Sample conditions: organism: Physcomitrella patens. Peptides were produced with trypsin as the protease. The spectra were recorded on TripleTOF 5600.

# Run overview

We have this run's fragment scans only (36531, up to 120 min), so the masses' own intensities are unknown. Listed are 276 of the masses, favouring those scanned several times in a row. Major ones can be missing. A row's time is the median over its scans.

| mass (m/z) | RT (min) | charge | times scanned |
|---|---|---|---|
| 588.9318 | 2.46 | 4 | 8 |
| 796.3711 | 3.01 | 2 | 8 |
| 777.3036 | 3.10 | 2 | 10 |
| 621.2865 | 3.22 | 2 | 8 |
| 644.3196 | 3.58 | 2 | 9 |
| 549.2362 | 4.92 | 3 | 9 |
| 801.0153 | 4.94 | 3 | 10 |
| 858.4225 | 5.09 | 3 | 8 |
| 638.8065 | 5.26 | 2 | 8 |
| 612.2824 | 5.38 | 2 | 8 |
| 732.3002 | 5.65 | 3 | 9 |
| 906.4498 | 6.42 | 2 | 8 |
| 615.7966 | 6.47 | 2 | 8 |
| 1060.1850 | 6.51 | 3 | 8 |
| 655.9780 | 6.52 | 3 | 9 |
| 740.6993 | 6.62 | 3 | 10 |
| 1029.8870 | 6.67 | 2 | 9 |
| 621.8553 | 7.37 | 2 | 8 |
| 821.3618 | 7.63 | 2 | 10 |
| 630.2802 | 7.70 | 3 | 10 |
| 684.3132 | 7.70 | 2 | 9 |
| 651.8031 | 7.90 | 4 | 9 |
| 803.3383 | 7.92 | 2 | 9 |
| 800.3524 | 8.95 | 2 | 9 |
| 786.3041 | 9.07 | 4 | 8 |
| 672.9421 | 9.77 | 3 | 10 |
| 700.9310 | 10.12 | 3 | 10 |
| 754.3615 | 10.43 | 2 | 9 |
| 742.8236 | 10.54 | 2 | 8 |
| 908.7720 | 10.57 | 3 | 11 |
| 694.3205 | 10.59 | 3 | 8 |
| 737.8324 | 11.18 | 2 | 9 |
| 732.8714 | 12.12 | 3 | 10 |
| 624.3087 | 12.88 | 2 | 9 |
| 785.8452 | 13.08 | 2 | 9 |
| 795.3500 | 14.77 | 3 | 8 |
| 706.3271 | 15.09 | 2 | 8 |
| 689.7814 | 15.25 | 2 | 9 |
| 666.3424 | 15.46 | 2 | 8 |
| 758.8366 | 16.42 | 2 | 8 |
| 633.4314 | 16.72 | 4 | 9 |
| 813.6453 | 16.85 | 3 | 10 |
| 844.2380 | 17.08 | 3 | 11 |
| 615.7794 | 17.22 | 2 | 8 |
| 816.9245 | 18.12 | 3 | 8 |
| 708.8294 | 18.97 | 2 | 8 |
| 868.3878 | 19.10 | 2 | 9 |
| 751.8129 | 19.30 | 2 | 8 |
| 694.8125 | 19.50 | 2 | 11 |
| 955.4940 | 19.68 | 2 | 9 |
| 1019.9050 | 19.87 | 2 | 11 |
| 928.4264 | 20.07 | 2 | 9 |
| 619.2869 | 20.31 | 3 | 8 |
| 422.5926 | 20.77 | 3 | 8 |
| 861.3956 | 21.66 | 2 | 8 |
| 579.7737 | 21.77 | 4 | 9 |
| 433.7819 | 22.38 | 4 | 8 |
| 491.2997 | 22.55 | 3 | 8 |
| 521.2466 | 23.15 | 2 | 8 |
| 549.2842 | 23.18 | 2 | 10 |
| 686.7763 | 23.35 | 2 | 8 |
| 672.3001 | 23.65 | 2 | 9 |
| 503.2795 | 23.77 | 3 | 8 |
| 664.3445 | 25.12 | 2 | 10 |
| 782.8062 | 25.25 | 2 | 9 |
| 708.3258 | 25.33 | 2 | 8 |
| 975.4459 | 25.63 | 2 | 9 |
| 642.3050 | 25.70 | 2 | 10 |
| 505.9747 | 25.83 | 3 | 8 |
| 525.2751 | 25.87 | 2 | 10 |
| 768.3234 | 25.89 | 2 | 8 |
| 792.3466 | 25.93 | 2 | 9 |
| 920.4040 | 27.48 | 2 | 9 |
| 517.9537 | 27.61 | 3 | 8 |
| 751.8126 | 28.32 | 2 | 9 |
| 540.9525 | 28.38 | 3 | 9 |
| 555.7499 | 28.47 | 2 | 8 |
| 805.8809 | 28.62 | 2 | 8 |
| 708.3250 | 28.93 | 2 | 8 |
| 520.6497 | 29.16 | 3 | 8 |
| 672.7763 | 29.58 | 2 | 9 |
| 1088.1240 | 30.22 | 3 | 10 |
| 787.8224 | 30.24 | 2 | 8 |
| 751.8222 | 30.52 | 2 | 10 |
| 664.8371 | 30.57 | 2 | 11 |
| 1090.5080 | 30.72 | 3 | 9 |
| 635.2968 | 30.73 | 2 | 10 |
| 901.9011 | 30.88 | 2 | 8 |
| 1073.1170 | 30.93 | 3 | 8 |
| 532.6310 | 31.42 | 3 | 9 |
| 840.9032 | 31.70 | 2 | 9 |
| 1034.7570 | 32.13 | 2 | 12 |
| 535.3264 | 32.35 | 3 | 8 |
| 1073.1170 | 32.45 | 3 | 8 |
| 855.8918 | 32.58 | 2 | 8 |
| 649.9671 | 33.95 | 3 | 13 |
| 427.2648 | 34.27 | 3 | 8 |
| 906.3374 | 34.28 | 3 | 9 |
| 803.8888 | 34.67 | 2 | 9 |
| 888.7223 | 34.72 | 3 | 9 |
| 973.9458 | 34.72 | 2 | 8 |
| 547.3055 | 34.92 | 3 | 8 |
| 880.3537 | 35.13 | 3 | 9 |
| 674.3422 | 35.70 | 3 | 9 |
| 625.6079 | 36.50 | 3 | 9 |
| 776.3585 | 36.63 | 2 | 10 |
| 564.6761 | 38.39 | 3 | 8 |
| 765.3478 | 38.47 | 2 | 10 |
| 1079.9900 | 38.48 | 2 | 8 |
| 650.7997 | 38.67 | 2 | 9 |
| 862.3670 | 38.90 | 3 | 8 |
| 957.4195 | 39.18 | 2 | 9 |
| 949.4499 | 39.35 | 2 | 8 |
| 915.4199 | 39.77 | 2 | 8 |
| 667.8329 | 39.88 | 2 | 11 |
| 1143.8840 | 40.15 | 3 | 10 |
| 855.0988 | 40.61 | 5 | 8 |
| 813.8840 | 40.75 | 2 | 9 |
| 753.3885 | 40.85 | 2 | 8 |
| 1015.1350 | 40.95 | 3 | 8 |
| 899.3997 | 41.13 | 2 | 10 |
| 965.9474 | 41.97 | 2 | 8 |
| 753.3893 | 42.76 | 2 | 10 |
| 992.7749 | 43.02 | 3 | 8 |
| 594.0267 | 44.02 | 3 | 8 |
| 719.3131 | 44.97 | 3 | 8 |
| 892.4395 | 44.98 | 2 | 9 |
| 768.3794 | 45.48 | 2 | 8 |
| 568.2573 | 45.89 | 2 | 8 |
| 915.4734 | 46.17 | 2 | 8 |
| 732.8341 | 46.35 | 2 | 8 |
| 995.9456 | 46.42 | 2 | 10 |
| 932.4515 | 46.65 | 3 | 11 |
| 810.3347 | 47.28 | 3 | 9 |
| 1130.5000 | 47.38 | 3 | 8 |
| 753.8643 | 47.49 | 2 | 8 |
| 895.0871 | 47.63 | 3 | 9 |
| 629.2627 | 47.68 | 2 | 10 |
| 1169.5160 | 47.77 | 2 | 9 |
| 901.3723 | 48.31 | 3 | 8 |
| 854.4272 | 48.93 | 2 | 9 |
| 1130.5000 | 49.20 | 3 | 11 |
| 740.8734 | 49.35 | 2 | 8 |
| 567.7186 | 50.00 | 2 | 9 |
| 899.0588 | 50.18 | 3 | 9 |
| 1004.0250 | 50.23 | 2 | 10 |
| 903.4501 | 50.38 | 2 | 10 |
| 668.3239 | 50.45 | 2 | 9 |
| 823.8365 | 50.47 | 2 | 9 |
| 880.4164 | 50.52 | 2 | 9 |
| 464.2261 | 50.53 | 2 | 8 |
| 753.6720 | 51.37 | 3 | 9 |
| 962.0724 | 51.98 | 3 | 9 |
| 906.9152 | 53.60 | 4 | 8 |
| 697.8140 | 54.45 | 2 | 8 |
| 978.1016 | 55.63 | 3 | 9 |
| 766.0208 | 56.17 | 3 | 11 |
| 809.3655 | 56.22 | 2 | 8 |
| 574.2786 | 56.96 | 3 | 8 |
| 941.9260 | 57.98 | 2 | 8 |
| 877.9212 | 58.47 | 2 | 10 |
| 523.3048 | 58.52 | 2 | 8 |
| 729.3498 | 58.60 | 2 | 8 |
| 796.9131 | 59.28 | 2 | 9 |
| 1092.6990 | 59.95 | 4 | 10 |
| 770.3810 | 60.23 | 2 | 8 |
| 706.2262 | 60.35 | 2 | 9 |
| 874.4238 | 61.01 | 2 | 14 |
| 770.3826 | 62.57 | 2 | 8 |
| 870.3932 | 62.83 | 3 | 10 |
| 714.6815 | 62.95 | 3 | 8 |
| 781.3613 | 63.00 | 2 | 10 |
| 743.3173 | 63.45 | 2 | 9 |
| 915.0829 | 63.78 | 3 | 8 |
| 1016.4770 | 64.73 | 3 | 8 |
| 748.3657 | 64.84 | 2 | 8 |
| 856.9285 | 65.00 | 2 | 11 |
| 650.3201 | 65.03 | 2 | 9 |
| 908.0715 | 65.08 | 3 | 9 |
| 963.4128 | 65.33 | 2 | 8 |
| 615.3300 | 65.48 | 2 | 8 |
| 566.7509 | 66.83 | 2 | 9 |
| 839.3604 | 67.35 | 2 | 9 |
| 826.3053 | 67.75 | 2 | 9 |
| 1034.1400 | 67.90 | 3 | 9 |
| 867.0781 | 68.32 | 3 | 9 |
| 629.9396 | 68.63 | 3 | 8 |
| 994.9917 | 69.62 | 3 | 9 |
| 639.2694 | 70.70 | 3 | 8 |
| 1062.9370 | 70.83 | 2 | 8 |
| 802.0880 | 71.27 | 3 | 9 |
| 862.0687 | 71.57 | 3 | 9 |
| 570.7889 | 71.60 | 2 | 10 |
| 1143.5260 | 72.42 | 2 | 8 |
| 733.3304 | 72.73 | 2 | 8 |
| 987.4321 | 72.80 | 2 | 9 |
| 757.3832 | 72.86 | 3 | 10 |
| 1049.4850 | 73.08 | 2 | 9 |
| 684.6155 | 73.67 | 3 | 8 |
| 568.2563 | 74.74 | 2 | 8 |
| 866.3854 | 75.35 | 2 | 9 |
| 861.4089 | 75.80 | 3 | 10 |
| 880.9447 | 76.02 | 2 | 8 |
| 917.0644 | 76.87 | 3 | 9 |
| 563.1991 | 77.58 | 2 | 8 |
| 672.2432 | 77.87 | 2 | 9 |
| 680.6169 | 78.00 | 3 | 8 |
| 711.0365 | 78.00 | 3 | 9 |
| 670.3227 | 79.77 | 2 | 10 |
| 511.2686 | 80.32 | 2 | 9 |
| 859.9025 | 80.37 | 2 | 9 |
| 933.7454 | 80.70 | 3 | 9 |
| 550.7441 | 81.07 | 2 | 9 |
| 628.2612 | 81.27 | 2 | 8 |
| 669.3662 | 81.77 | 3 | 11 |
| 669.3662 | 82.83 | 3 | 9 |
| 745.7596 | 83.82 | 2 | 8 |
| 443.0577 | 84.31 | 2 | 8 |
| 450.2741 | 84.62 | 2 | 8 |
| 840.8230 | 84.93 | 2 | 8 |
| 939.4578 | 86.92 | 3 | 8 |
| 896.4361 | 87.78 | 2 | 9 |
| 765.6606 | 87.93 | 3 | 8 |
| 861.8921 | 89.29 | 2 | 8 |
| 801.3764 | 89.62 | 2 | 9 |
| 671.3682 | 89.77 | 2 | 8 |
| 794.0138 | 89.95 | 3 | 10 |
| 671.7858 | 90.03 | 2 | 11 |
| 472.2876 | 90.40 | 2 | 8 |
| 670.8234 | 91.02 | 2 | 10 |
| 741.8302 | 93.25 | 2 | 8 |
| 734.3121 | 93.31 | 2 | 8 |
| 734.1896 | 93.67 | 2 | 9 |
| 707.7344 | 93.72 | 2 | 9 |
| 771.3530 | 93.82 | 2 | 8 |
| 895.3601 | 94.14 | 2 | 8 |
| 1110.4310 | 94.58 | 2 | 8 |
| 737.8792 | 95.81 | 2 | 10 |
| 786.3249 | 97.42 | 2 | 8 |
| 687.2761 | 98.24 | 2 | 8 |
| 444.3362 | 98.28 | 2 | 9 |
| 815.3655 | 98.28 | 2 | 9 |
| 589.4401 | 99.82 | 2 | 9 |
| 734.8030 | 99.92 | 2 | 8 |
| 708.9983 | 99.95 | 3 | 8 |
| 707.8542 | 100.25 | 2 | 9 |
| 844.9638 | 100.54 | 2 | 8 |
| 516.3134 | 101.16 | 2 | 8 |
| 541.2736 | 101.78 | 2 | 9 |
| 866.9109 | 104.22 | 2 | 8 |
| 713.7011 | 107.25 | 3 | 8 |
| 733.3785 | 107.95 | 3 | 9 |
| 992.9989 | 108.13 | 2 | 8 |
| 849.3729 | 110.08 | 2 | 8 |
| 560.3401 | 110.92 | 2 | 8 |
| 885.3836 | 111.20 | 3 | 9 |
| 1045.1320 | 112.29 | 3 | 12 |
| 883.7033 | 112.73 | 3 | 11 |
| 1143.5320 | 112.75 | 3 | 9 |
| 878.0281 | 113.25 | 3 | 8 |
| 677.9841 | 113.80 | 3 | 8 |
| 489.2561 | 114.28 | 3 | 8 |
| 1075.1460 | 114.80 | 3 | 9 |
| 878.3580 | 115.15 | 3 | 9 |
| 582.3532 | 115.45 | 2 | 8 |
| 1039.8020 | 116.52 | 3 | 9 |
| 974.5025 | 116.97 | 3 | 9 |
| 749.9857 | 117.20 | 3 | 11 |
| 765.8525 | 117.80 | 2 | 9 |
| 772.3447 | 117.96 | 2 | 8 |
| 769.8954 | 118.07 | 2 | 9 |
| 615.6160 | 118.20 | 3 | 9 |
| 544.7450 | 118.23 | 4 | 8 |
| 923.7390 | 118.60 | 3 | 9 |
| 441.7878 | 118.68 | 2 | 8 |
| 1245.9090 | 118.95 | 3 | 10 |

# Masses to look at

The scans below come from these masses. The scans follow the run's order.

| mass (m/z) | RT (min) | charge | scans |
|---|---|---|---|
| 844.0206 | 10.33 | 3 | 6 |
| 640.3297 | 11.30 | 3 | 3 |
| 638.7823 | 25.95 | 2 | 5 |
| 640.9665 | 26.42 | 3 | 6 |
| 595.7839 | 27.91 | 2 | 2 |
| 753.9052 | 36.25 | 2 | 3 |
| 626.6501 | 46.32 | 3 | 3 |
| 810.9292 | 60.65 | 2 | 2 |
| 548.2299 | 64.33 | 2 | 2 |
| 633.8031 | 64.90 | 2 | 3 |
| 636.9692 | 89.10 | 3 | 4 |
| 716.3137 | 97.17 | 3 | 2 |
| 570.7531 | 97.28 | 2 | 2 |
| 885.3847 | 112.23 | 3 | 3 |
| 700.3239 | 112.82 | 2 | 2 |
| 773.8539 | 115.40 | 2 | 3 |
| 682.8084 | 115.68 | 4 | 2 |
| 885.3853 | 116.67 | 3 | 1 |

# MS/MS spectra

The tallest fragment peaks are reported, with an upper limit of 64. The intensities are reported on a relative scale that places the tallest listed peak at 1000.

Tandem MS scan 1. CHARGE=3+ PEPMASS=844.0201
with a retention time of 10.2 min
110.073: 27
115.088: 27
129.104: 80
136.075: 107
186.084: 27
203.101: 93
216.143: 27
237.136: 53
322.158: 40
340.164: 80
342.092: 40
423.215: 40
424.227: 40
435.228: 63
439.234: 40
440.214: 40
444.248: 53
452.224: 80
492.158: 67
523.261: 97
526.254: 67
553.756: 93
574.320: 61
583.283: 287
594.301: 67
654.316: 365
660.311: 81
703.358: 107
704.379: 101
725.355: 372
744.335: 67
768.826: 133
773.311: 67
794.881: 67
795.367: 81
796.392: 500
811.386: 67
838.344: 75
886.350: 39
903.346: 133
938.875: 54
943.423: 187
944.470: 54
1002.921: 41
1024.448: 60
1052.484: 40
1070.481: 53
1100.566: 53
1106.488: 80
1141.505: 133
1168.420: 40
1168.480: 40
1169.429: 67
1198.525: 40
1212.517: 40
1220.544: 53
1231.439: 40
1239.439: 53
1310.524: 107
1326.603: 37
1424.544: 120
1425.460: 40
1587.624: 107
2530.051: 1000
Likeliest peptide: SKLDSES(+79.97)PDEAANYM(+15.99)AAAGSVHPS - probable, 95%
Peak assignments: 203.101 = y2, 340.164 = y3, 439.234 = y4, 526.254 = y5, 583.283 = y6, 654.316 = y7, 725.355 = y8, 796.392 = y9, 943.423 = y10, 1106.488 = y11, 553.756 = y11++, 1220.544 = y12, 444.248 = b4, 660.311 = b6, 1168.420 = b10, 1310.524 = b12, 1424.544 = b13, 1587.624 = b14, 903.346 = b16++, 938.875 = b17++, 1070.481 = b10-H3PO4, 1141.505 = b11-H3PO4, 1212.517 = b12-H3PO4, 1326.603 = b13-H3PO4, 838.344 = precursor-NH3+++, 110.073 = Imm-H, 136.075 = Imm-Y

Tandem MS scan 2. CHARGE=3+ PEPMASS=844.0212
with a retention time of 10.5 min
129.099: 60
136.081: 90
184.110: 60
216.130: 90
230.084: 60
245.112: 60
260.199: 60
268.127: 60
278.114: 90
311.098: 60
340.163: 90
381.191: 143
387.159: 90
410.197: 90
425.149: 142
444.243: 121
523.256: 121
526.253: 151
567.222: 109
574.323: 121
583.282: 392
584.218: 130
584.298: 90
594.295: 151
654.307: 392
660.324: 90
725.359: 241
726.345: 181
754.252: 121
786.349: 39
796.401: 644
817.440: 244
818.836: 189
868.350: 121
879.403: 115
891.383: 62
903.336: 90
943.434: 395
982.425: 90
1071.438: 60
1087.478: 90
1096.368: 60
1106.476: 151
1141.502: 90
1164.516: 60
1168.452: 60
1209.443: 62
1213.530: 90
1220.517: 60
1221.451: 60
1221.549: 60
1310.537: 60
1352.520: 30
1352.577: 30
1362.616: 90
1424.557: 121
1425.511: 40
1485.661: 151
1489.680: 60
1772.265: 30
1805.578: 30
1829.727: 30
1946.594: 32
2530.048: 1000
Same precursor as scan 1 and at about the same time. Recurring here: scan 1's y5, y6, y7, y8, y9, y10, y11 and y12.
Likeliest peptide: SKLDSES(+79.97)PDEAANYM(+15.99)AAAGSVHPS - confident, 98%
Peak assignments: 340.163 = y3, 526.253 = y5, 583.282 = y6, 654.307 = y7, 725.359 = y8, 796.401 = y9, 943.434 = y10, 1106.476 = y11, 1220.517 = y12, 1362.616 = y14, 444.243 = b4, 660.324 = b6, 1168.452 = b10, 1310.537 = b12, 1424.557 = b13, 903.336 = b16++, 1141.502 = b11-H3PO4, 1221.451 = b11-H2O, 818.836 = b15-H3PO4++, 2530.048 = precursor, 278.114 = internal-NY, 381.191 = internal-GSVH, 425.149 = internal-NYM(+15.99)

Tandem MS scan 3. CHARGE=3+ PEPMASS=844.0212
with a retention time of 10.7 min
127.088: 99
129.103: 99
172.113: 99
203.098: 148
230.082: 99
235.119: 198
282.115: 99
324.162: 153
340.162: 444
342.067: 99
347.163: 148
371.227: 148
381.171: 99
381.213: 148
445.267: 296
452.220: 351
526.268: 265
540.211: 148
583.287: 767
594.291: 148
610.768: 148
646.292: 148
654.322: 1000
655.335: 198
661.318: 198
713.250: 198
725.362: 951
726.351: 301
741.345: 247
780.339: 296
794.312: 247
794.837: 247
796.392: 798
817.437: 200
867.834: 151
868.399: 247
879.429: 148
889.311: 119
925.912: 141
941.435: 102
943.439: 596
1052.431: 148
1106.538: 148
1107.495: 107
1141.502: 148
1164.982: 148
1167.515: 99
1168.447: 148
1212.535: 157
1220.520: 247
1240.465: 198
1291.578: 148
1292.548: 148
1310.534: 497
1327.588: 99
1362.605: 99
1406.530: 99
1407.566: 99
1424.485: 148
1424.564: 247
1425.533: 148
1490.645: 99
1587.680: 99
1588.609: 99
Likeliest peptide: SKLDSES(+79.97)PDEAANYM(+15.99)AAAGSVHPS - possible, 45%; else S(+79.97)KLDSESPDEAANYM(+15.99)AAAGSVHPS - unlikely, 30%; else SKLDS(+79.97)ESPDEAANYM(+15.99)AAAGSVHPS - unlikely, 20%
These differ only in where the modification sits.
Peak assignments for the first candidate: 340.162 = y3, 526.268 = y5, 583.287 = y6, 654.322 = y7, 725.362 = y8, 796.392 = y9, 943.439 = y10, 1220.520 = y12, 610.768 = y12++, 1291.578 = y13, 646.292 = y13++, 1362.605 = y14, 1168.447 = b10, 1310.534 = b12, 1424.564 = b13, 794.312 = b14++, 867.834 = b15++, 879.429 = y10-CH4SO, 794.837 = y16-H2O++, 1052.431 = y21-H3PO4++, 941.435 = b9-H3PO4, 1141.502 = b11-H3PO4, 1212.535 = b12-H3PO4, 1406.530 = b13-H2O, 235.119 = internal-HP

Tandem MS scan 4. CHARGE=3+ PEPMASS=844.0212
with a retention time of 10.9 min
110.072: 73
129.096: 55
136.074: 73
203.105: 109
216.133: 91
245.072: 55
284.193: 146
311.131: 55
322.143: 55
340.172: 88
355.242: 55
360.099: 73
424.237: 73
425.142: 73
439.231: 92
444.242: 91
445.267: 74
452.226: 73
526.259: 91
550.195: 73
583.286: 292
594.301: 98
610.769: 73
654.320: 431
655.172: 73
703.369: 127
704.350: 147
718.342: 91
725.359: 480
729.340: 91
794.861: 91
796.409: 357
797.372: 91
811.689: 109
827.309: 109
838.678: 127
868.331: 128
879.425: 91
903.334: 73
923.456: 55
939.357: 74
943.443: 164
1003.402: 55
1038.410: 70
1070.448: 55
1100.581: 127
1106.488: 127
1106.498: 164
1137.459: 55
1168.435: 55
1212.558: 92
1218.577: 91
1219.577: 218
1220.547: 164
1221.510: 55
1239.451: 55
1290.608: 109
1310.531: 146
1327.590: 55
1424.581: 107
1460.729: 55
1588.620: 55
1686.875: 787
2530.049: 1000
The same precursor as scan 2 and at about the same time. Shared peaks include scan 2's b16++, y5, y6, y7, y8, y9, y10 and y11.
Likeliest peptide: SKLDSES(+79.97)PDEAANYM(+15.99)AAAGSVHPS - possible, 55%; else SKLDS(+79.97)ESPDEAANYM(+15.99)AAAGSVHPS - possible, 40%
These differ only in where the modification sits.
Peak assignments for the first candidate: 203.105 = y2, 439.231 = y4, 526.259 = y5, 583.286 = y6, 654.320 = y7, 725.359 = y8, 796.409 = y9, 943.443 = y10, 1106.498 = y11, 1220.547 = y12, 610.769 = y12++, 216.133 = b2, 444.242 = b4, 827.309 = b7, 1168.435 = b10, 1310.531 = b12, 1424.581 = b13, 903.334 = b16++, 729.340 = b7-H3PO4, 1070.448 = b10-H3PO4, 1212.558 = b12-H3PO4, 2530.049 = precursor, 110.072 = Imm-H, 136.074 = Imm-Y

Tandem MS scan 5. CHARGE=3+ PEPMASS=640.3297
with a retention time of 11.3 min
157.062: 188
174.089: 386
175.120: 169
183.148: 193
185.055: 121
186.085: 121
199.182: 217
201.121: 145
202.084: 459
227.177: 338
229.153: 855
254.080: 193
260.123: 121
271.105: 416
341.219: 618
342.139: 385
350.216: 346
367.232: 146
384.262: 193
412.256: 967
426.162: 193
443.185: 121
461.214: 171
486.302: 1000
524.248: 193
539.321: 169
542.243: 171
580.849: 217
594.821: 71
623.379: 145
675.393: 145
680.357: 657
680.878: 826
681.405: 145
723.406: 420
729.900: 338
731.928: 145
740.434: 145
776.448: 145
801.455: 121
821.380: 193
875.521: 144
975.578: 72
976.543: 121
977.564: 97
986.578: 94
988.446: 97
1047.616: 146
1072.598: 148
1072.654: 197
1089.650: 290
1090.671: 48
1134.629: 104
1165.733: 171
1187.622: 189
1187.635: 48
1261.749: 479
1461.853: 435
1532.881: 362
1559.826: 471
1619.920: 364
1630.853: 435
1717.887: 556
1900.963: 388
Likeliest peptide: NSSATVTAPLRPAS(+79.97)PLTR - confident, 99%
Peak assignments: 175.120 = y1, 486.302 = y4, 821.380 = y7, 1187.635 = y10, 680.357 = y12++, 729.900 = y13++, 1559.826 = y14, 1630.853 = y15, 1717.887 = y16, 202.084 = b2, 723.406 = y7-H3PO4, 1089.650 = y10-H3PO4, 580.849 = y11-H3PO4++, 1261.749 = y12-H3PO4, 1461.853 = y14-H3PO4, 1532.881 = y15-H3PO4, 1619.920 = y16-H3PO4, 185.055 = b2-NH3, 271.105 = b3-H2O, 342.139 = b4-H2O, 443.185 = b5-H2O, 174.089 = a2, 201.121 = internal-TV, 260.123 = internal-SAT

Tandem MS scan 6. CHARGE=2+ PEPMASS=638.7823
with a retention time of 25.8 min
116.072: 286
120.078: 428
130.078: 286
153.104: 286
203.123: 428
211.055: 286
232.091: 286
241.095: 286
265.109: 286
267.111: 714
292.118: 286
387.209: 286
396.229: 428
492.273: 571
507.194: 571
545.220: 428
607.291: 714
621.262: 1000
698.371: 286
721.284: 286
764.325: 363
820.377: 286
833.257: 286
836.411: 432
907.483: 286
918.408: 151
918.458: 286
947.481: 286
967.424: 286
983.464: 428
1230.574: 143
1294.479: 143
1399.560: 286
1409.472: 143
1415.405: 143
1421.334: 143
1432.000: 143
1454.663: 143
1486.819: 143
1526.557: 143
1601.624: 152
Likeliest peptide: unknown

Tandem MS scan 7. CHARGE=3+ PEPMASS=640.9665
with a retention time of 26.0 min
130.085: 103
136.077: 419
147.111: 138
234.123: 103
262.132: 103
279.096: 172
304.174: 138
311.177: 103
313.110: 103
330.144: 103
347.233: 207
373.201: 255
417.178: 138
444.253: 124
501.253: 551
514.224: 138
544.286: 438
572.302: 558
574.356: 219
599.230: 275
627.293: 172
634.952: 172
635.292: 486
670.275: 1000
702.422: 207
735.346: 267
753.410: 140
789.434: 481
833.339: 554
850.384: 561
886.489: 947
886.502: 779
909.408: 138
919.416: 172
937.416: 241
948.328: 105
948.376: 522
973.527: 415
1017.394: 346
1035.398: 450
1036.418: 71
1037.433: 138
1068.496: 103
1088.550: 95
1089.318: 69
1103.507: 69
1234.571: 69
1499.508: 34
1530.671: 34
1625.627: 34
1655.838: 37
Likeliest peptide: RFS(+79.97)AGAYDSPSQNISIK - confident, 99%
Peak assignments: 147.111 = y1, 347.233 = y3, 574.356 = y5, 702.422 = y6, 789.434 = y7, 886.502 = y8, 973.527 = y9, 1088.550 = y10, 304.174 = b2, 599.230 = b5, 670.275 = b6, 833.339 = b7, 417.178 = b7++, 948.376 = b8, 1035.398 = b9, 130.085 = y1-NH3, 1234.571 = y11-NH3, 373.201 = b3-H3PO4, 501.253 = b5-H3PO4, 572.302 = b6-H3PO4, 735.346 = b7-H3PO4, 850.384 = b8-H3PO4, 937.416 = b9-H3PO4, 1017.394 = b9-H2O, 634.952 = precursor-H2O+++, 635.292 = precursor-NH3+++, 279.096 = internal-YD, 330.144 = internal-SQN, 136.077 = Imm-Y

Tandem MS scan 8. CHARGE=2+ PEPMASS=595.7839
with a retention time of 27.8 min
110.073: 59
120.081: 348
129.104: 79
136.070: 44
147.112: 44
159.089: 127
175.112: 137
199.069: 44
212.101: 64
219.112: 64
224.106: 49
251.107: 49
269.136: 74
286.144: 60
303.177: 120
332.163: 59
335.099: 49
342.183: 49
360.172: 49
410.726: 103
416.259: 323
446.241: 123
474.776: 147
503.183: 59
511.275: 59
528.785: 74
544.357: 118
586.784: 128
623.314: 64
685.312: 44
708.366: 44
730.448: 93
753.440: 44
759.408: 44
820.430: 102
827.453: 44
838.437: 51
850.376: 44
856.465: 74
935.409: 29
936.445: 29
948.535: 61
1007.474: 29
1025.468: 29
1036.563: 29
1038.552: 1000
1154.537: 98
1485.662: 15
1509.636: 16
Likeliest peptide: unknown

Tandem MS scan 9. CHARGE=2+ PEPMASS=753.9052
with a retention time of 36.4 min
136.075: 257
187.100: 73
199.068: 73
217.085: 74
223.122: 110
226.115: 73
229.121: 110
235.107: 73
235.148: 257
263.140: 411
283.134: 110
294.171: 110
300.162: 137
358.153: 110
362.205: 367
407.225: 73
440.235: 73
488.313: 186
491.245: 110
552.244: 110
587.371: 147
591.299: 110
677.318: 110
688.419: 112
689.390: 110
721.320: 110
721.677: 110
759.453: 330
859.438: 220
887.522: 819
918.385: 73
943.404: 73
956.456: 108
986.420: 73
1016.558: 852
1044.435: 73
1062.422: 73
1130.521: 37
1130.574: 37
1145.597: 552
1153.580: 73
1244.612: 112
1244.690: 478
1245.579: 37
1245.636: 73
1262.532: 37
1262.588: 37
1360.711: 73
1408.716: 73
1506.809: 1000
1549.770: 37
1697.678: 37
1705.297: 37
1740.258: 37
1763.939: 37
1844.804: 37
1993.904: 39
Likeliest peptide: VYVEEGAATVELVK - confident, 99%
Peak assignments: 488.313 = y4, 587.371 = y5, 688.419 = y6, 759.453 = y7, 887.522 = y9, 1016.558 = y10, 1145.597 = y11, 1244.690 = y12, 263.140 = b2, 362.205 = b3, 491.245 = b4, 677.318 = b6, 1360.711 = b13, 1130.521 = b11-H2O, 235.148 = a2, 136.075 = Imm-Y

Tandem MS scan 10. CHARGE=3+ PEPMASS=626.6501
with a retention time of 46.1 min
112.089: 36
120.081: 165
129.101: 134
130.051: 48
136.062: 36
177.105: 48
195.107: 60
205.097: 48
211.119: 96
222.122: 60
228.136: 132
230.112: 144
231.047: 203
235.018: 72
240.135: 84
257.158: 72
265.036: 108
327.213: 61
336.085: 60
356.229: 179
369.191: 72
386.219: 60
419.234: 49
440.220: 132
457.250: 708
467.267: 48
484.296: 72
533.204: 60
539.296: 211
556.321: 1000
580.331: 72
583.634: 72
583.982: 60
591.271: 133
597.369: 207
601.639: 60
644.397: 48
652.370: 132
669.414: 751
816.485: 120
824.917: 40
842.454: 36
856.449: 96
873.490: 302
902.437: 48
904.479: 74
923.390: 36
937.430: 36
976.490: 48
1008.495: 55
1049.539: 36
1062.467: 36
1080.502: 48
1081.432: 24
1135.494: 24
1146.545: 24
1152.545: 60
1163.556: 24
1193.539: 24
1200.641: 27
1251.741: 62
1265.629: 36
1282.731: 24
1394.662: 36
Likeliest peptide: KQVQIC(+305.07)GFLVARPN - probable, 85%
Peak assignments: 230.112 = y2, 386.219 = y3, 457.250 = y4, 556.321 = y5, 669.414 = y6, 816.485 = y7, 873.490 = y8, 1394.662 = y10, 257.158 = b2, 356.229 = b3, 484.296 = b4, 597.369 = b5, 1062.467 = b7, 824.917 = b12++, 369.191 = y3-NH3, 440.220 = y4-NH3, 539.296 = y5-NH3, 652.370 = y6-NH3, 240.135 = b2-NH3, 467.267 = b4-NH3, 205.097 = internal-GF, 228.136 = internal-QV, 327.213 = internal-VAR, 120.081 = Imm-F

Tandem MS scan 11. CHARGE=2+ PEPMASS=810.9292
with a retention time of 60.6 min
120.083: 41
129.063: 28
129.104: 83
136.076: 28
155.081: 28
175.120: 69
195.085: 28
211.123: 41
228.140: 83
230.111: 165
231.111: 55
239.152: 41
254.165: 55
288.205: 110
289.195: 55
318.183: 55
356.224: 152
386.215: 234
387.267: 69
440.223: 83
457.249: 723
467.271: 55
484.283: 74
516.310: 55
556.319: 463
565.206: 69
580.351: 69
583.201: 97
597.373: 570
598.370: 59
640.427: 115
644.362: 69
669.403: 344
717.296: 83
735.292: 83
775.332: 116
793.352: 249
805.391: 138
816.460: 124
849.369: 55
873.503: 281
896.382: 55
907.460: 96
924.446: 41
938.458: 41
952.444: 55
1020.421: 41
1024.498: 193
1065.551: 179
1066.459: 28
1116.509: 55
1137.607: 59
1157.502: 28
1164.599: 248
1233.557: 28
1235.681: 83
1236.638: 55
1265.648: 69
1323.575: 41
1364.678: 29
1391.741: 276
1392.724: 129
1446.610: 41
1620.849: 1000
Against scan 10, this peptide measures about 257.08 Da lighter. Recurring here: scan 10's b3, b5, y2, y3, y4, y5, y6 and y8. Shifted by that mass: scan 10's b7 to 805.391.
Likeliest peptide: KQVQIC(+47.98)GFLVARPN - probable, 90%
Peak assignments: 230.111 = y2, 386.215 = y3, 457.249 = y4, 556.319 = y5, 669.403 = y6, 816.460 = y7, 873.503 = y8, 1024.498 = y9, 1265.648 = y11, 1364.678 = y12, 356.224 = b3, 484.283 = b4, 597.373 = b5, 805.391 = b7, 952.444 = b8, 1065.551 = b9, 1164.599 = b10, 1391.741 = b12, 440.223 = y4-NH3, 239.152 = b2-H2O, 580.351 = b5-NH3, 1620.849 = precursor, 318.183 = internal-GFL, 120.083 = Imm-F

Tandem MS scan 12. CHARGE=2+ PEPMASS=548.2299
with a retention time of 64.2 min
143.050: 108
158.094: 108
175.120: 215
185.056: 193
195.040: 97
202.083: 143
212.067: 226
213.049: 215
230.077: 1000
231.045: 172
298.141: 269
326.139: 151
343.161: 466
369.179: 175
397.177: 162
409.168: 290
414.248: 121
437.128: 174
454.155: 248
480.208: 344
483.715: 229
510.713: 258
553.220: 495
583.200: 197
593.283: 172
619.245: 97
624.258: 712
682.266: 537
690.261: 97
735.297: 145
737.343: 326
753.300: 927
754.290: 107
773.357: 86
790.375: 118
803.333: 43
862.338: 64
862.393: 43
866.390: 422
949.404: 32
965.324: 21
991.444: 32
Likeliest peptide: DNLAC(+305.07)VR - probable, 90%
Peak assignments: 175.120 = y1, 682.266 = y3, 753.300 = y4, 866.390 = y5, 230.077 = b2, 343.161 = b3, 158.094 = y1-NH3, 735.297 = y4-H2O, 212.067 = b2-H2O, 213.049 = b2-NH3, 326.139 = b3-NH3, 397.177 = b4-NH3, 202.083 = a2

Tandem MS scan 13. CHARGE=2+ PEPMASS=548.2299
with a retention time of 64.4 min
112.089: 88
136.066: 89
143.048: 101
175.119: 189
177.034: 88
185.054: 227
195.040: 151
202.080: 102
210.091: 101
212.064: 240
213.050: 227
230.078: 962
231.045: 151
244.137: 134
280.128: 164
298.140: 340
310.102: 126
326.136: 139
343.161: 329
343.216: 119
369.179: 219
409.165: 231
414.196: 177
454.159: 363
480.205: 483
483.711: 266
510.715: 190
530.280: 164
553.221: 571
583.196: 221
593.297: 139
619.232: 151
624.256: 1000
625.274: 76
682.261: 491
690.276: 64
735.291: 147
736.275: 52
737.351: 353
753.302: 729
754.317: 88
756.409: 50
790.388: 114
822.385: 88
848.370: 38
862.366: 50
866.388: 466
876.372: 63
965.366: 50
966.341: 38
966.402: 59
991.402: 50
The same precursor as scan 12 and at about the same time. The peaks in common include that scan's b2, b3, y1, y3, y4 and y5.
Likeliest peptide: DNLAC(+305.07)VR - probable, 90%
Peak assignments: 175.119 = y1, 682.261 = y3, 753.302 = y4, 866.388 = y5, 230.078 = b2, 343.161 = b3, 414.196 = b4, 735.291 = y4-H2O, 736.275 = y4-NH3, 212.064 = b2-H2O, 213.050 = b2-NH3, 326.136 = b3-NH3, 202.080 = a2

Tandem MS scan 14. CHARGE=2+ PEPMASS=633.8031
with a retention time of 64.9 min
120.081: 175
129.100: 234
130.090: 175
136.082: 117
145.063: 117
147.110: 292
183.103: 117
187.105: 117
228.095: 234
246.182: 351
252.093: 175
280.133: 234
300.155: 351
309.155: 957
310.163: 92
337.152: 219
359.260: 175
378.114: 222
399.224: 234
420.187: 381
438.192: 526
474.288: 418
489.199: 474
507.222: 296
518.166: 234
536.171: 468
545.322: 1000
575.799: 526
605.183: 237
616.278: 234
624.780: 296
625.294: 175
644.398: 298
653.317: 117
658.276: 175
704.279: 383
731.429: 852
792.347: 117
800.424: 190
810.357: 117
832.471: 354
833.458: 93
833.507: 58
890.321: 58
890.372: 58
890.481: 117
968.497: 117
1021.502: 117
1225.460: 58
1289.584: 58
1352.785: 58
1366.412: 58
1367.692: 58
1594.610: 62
Likeliest peptide: (-17.03)-QVS(+79.97)GTSVADIVK - confident, 99%
Peak assignments: 147.110 = y1, 246.182 = y2, 359.260 = y3, 474.288 = y4, 545.322 = y5, 644.398 = y6, 731.429 = y7, 832.471 = y8, 536.171 = b5, 129.100 = y1-H2O, 280.133 = b3-H3PO4, 337.152 = b4-H3PO4, 438.192 = b5-H3PO4, 518.166 = b5-H2O, 605.183 = b6-H2O, 704.279 = b7-H2O, 810.357 = b9-H3PO4, 890.321 = b9-H2O, 624.780 = precursor-H2O++, 625.294 = precursor-NH3++, 187.105 = internal-SV, 300.155 = internal-ADI

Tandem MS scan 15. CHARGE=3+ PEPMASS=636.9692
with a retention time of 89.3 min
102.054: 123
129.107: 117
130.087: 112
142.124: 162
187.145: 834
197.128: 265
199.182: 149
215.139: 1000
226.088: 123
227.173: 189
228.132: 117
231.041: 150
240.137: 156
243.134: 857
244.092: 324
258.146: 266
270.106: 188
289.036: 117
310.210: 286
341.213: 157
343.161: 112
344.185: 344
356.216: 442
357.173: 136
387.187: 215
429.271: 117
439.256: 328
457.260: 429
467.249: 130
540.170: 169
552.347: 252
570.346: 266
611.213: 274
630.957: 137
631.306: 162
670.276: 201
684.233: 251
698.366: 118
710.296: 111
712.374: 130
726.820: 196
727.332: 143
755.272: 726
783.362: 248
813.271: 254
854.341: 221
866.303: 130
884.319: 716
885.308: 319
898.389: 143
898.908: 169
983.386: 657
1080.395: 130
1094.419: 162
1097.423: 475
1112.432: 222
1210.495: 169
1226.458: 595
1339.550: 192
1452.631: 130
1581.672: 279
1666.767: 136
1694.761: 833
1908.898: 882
Likeliest peptide: LTIELINEVAC(+305.07)EEK - probable, 90%
Peak assignments: 813.271 = y4, 884.319 = y5, 983.386 = y6, 1112.432 = y7, 1226.458 = y8, 1339.550 = y9, 670.276 = y9++, 1452.631 = y10, 726.820 = y10++, 1581.672 = y11, 1694.761 = y12, 215.139 = b2, 457.260 = b4, 570.346 = b5, 130.087 = y1-NH3, 258.146 = y2-H2O, 387.187 = y3-H2O, 866.303 = y5-H2O, 1094.419 = y7-H2O, 197.128 = b2-H2O, 310.210 = b3-H2O, 439.256 = b4-H2O, 552.347 = b5-H2O, 187.145 = a2, 429.271 = a4, 630.957 = precursor-H2O+++, 631.306 = precursor-NH3+++, 1908.898 = precursor, 227.173 = internal-LI, 228.132 = internal-IN, 243.134 = internal-IE, 244.092 = internal-NE, 343.161 = internal-NEV, 356.216 = internal-IEL, 357.173 = internal-INE, 102.054 = Imm-E

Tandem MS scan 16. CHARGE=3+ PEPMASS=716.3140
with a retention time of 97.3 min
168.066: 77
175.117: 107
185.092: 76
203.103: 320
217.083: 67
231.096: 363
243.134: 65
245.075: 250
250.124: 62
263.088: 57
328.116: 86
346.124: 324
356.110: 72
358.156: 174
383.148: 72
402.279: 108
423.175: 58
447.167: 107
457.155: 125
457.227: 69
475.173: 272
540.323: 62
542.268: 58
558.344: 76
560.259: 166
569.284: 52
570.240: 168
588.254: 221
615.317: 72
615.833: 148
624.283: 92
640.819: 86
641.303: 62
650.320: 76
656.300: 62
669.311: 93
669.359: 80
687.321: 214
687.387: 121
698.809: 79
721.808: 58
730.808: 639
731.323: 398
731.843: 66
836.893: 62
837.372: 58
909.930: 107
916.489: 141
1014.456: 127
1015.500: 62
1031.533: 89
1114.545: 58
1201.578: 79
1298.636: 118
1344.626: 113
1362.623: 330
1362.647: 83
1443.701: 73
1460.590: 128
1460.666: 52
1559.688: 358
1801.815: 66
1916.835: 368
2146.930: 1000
Likeliest peptide: TEDEIVPSM(+15.99)DTQESS(+79.97)VKR - probable, 85%; else TEDEIVPSM(+15.99)DTQES(+79.97)SVKR - unlikely, 10%
These differ only in where the modification sits.
Peak assignments for the first candidate: 175.117 = y1, 402.279 = y3, 569.284 = y4, 656.300 = y5, 1014.456 = y8, 1460.590 = y12, 730.808 = y12++, 1559.688 = y13, 836.893 = y14++, 1801.815 = y15, 1916.835 = y16, 231.096 = b2, 346.124 = b3, 475.173 = b4, 588.254 = b5, 687.321 = b6, 558.344 = y5-H3PO4, 687.387 = y6-H3PO4, 916.489 = y8-H3PO4, 1362.623 = y12-H3PO4, 698.809 = y12-CH4SO++, 721.808 = y12-H2O++, 909.930 = y16-H3PO4++, 328.116 = b3-H2O, 457.155 = b4-H2O, 570.240 = b5-H2O, 669.311 = b6-H2O, 203.103 = a2, 560.259 = a5, 2146.930 = precursor, 185.092 = internal-PS, 217.083 = internal-DT, 243.134 = internal-EI, 245.075 = internal-ED, 457.227 = internal-DEIV

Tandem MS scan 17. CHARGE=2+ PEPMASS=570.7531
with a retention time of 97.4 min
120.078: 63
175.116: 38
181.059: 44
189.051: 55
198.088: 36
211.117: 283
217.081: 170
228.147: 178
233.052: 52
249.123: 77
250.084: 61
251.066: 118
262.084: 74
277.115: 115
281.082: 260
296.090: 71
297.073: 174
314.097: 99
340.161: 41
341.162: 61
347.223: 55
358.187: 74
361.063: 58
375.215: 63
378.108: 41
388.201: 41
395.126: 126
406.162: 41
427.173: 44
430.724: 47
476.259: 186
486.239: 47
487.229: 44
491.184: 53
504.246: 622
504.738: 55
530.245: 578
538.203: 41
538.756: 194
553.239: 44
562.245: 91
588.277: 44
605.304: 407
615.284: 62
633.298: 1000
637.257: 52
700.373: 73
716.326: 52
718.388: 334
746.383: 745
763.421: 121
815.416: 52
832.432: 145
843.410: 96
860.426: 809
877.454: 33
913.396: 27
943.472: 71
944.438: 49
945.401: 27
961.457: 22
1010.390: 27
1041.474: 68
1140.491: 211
Likeliest peptide: ARFEELNM(+15.99)D - confident, 99%
Peak assignments: 281.082 = y2, 395.126 = y3, 637.257 = y5, 228.147 = b2, 375.215 = b3, 633.298 = b5, 746.383 = b6, 860.426 = b7, 430.724 = b7++, 217.081 = y2-CH4SO, 491.184 = y4-NH3, 211.117 = b2-NH3, 358.187 = b3-NH3, 486.239 = b4-H2O, 487.229 = b4-NH3, 615.284 = b5-H2O, 843.410 = b7-NH3, 943.472 = b8-CH4SO, 347.223 = a3, 605.304 = a5, 718.388 = a6, 832.432 = a7, 538.756 = precursor-CH4SO++, 562.245 = precursor-NH3++, 406.162 = internal-FEE

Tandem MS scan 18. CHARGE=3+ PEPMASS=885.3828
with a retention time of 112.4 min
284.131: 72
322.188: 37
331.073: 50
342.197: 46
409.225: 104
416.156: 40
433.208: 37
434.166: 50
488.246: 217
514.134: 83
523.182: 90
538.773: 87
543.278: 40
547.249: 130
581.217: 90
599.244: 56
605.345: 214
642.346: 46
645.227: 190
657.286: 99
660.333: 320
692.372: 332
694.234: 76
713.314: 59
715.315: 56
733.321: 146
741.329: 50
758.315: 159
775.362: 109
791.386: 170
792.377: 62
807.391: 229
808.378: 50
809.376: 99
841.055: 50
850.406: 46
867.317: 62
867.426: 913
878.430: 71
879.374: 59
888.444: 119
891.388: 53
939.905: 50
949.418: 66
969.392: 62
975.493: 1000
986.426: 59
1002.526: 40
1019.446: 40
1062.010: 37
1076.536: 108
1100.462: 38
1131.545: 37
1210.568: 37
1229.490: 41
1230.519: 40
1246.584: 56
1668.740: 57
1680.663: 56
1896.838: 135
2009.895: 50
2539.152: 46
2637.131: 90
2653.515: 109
Likeliest peptide: S(+79.97)YSNLLDLNEDSM(+15.99)TPADSPVSFR - likely, 65%; else SYS(+79.97)NLLDLNEDSM(+15.99)TPADSPVSFR - unlikely, 30%
These differ only in where the modification sits.
Peak assignments for the first candidate: 322.188 = y2, 409.225 = y3, 605.345 = y5, 692.372 = y6, 807.391 = y7, 878.430 = y8, 975.493 = y9, 488.246 = y9++, 1076.536 = y10, 538.773 = y10++, 713.314 = y13++, 1668.740 = y15, 891.388 = y16++, 1896.838 = y17, 2009.895 = y18, 1062.010 = y19++, 331.073 = b2, 645.227 = b5, 758.315 = b6, 986.426 = b8, 1100.462 = b9, 1229.490 = b10, 939.905 = y17-H2O++, 434.166 = b4-H3PO4, 514.134 = b4-H2O, 547.249 = b5-H3PO4, 660.333 = b6-H3PO4, 775.362 = b7-H3PO4, 888.444 = b8-H3PO4, 969.392 = b8-NH3, 1131.545 = b10-H3PO4, 879.374 = precursor-H2O+++

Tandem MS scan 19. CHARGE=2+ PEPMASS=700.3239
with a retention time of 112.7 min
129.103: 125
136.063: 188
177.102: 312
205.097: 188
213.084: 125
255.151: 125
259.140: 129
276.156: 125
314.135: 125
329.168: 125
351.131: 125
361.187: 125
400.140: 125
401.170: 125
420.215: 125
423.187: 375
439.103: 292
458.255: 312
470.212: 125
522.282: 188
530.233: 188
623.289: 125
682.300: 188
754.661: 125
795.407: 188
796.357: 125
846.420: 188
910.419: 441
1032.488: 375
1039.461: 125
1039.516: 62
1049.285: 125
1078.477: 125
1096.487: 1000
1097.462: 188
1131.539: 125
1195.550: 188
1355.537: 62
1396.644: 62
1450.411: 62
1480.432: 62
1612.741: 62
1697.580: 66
Likeliest peptide: GFVGEDSSVVM(+15.99)EK - confident, 99%
Peak assignments: 276.156 = y2, 423.187 = y3, 910.419 = y8, 1039.461 = y9, 1096.487 = y10, 1195.550 = y11, 205.097 = b2, 361.187 = b4, 129.103 = y1-H2O, 846.420 = y8-CH4SO, 1032.488 = y10-CH4SO, 1078.477 = y10-H2O, 177.102 = a2, 401.170 = internal-VGED

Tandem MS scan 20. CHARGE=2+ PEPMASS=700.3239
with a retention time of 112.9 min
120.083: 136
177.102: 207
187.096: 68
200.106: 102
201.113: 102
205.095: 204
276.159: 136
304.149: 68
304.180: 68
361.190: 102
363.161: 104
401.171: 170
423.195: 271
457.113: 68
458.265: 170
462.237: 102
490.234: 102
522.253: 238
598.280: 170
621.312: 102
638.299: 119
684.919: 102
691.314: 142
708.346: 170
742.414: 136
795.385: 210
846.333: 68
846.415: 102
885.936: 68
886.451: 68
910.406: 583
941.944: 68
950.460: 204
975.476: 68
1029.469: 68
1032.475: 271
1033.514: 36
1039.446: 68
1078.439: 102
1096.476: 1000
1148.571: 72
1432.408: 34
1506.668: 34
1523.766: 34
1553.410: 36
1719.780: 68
The same precursor as scan 19 and at about the same time. The peaks in common include that scan's b2, b4, y2, y3, y8, y9 and y10.
Likeliest peptide: GFVGEDSSVVM(+15.99)EK - confident, 99%
Peak assignments: 276.159 = y2, 423.195 = y3, 522.253 = y4, 621.312 = y5, 708.346 = y6, 795.385 = y7, 910.406 = y8, 1039.446 = y9, 1096.476 = y10, 598.280 = y11++, 205.095 = b2, 361.190 = b4, 490.234 = b5, 846.415 = y8-CH4SO, 1032.475 = y10-CH4SO, 177.102 = a2, 691.314 = precursor-H2O++, 120.083 = Imm-F

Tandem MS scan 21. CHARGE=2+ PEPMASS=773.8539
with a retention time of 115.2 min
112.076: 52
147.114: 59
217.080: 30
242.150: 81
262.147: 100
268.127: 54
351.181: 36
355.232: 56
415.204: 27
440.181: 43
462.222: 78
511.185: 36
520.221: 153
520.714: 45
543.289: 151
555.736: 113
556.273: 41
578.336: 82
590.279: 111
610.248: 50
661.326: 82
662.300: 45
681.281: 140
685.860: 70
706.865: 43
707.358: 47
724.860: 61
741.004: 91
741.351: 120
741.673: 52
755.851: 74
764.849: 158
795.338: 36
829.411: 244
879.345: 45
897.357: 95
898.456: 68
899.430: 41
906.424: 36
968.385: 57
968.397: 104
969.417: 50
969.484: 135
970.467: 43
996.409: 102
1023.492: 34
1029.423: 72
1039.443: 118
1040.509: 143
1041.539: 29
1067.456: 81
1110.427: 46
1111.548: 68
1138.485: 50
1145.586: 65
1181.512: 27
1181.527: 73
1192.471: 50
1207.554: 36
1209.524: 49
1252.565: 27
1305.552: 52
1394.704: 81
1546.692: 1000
Likeliest peptide: IQLYSM(+15.99)AT(+79.97)PNGQK - probable, 95%
Peak assignments: 147.114 = y1, 543.289 = y5, 795.338 = y7, 1192.471 = y10, 1305.552 = y11, 242.150 = b2, 355.232 = b3, 724.860 = precursor-H3PO4++, 764.849 = precursor-H2O++, 1546.692 = precursor

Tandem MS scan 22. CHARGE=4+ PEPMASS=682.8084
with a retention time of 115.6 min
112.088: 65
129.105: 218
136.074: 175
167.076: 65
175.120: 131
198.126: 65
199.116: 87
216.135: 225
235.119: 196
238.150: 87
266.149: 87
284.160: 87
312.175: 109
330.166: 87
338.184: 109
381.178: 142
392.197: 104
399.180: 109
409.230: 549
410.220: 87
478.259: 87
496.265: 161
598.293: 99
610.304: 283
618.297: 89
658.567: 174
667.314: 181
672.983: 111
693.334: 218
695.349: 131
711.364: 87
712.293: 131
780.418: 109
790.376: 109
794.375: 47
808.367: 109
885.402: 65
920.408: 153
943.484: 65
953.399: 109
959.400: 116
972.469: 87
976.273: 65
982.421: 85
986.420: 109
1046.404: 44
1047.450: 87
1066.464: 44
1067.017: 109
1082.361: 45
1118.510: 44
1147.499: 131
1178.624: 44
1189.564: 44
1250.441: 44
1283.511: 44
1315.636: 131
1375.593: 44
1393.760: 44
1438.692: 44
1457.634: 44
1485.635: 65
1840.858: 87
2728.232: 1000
Likeliest peptide: SKS(+79.97)TLDLPTRPNEYSSDM(+15.99)NSPHR - likely, 65%; else SKST(+79.97)LDLPTRPNEYSSDM(+15.99)NSPHR - unlikely, 25%; else S(+79.97)KSTLDLPTRPNEYSSDM(+15.99)NSPHR - unlikely, 10%
These differ only in where the modification sits.
Peak assignments for the first candidate: 175.120 = y1, 312.175 = y2, 409.230 = y3, 496.265 = y4, 610.304 = y5, 959.400 = y8, 672.983 = y17+++, 1066.464 = y18++, 216.135 = b2, 712.293 = b6, 885.402 = b15++, 986.420 = b17++, 392.197 = y3-NH3, 478.259 = y4-H2O, 808.367 = y7-CH4SO, 1485.635 = y13-CH4SO, 198.126 = b2-H2O, 711.364 = b13-H3PO4++, 920.408 = b16-NH3++, 330.166 = internal-TLD, 695.349 = internal-PTRPNE, 112.088 = Imm-R-NH3, 136.074 = Imm-Y

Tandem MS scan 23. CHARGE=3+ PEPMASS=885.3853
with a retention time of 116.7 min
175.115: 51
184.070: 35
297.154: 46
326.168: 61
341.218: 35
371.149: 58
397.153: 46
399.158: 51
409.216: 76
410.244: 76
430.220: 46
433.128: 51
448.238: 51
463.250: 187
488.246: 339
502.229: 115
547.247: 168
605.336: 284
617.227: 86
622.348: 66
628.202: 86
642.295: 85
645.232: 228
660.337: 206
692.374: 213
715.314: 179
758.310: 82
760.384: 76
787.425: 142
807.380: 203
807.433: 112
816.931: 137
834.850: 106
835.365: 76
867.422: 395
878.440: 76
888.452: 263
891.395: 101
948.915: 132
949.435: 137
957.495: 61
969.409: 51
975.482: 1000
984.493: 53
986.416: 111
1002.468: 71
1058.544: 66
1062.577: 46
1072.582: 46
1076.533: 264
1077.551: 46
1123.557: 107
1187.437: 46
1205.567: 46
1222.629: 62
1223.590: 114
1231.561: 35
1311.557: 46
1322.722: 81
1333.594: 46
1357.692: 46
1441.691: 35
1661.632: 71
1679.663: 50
Likeliest peptide: S(+79.97)YSNLLDLNEDSM(+15.99)TPADSPVSFR - possible, 50%; else SYS(+79.97)NLLDLNEDSM(+15.99)TPADSPVSFR - possible, 50%
These differ only in where the modification sits.
Peak assignments for the first candidate: 409.216 = y3, 605.336 = y5, 692.374 = y6, 878.440 = y8, 975.482 = y9, 488.246 = y9++, 1076.533 = y10, 1223.590 = y11, 834.850 = y15++, 891.395 = y16++, 948.915 = y17++, 645.232 = b5, 758.310 = b6, 986.416 = b8, 1679.663 = b14, 957.495 = y9-H2O, 1058.544 = y10-H2O, 1205.567 = y11-H2O, 547.247 = b5-H3PO4, 628.202 = b5-NH3, 660.337 = b6-H3PO4, 888.452 = b8-H3PO4, 969.409 = b8-NH3, 1333.594 = b12-H3PO4, 1661.632 = b14-H2O, 617.227 = a5, 341.218 = internal-NLL

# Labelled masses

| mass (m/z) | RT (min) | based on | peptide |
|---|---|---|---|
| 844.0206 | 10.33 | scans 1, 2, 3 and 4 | SKLDSES(+79.97)PDEAANYM(+15.99)AAAGSVHPS |
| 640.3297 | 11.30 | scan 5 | NSSATVTAPLRPAS(+79.97)PLTR |
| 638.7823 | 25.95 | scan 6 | unknown |
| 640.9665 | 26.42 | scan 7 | RFS(+79.97)AGAYDSPSQNISIK |
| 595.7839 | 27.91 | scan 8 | unknown |
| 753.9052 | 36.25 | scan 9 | VYVEEGAATVELVK |
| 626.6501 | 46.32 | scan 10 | KQVQIC(+305.07)GFLVARPN |
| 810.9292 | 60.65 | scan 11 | KQVQIC(+47.98)GFLVARPN |
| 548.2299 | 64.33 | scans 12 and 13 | DNLAC(+305.07)VR |
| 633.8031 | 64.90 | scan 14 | (-17.03)-QVS(+79.97)GTSVADIVK |
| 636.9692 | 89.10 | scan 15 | LTIELINEVAC(+305.07)EEK |
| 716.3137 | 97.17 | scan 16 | TEDEIVPSM(+15.99)DTQESS(+79.97)VKR (site uncertain) |
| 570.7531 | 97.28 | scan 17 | ARFEELNM(+15.99)D |
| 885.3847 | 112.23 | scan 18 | S(+79.97)YSNLLDLNEDSM(+15.99)TPADSPVSFR (site uncertain) |
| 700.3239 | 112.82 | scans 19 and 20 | GFVGEDSSVVM(+15.99)EK |
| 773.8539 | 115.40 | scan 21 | IQLYSM(+15.99)AT(+79.97)PNGQK |
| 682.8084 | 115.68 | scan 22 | SKS(+79.97)TLDLPTRPNEYSSDM(+15.99)NSPHR (site uncertain) |
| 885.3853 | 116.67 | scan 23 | S(+79.97)YSNLLDLNEDSM(+15.99)TPADSPVSFR (site uncertain) |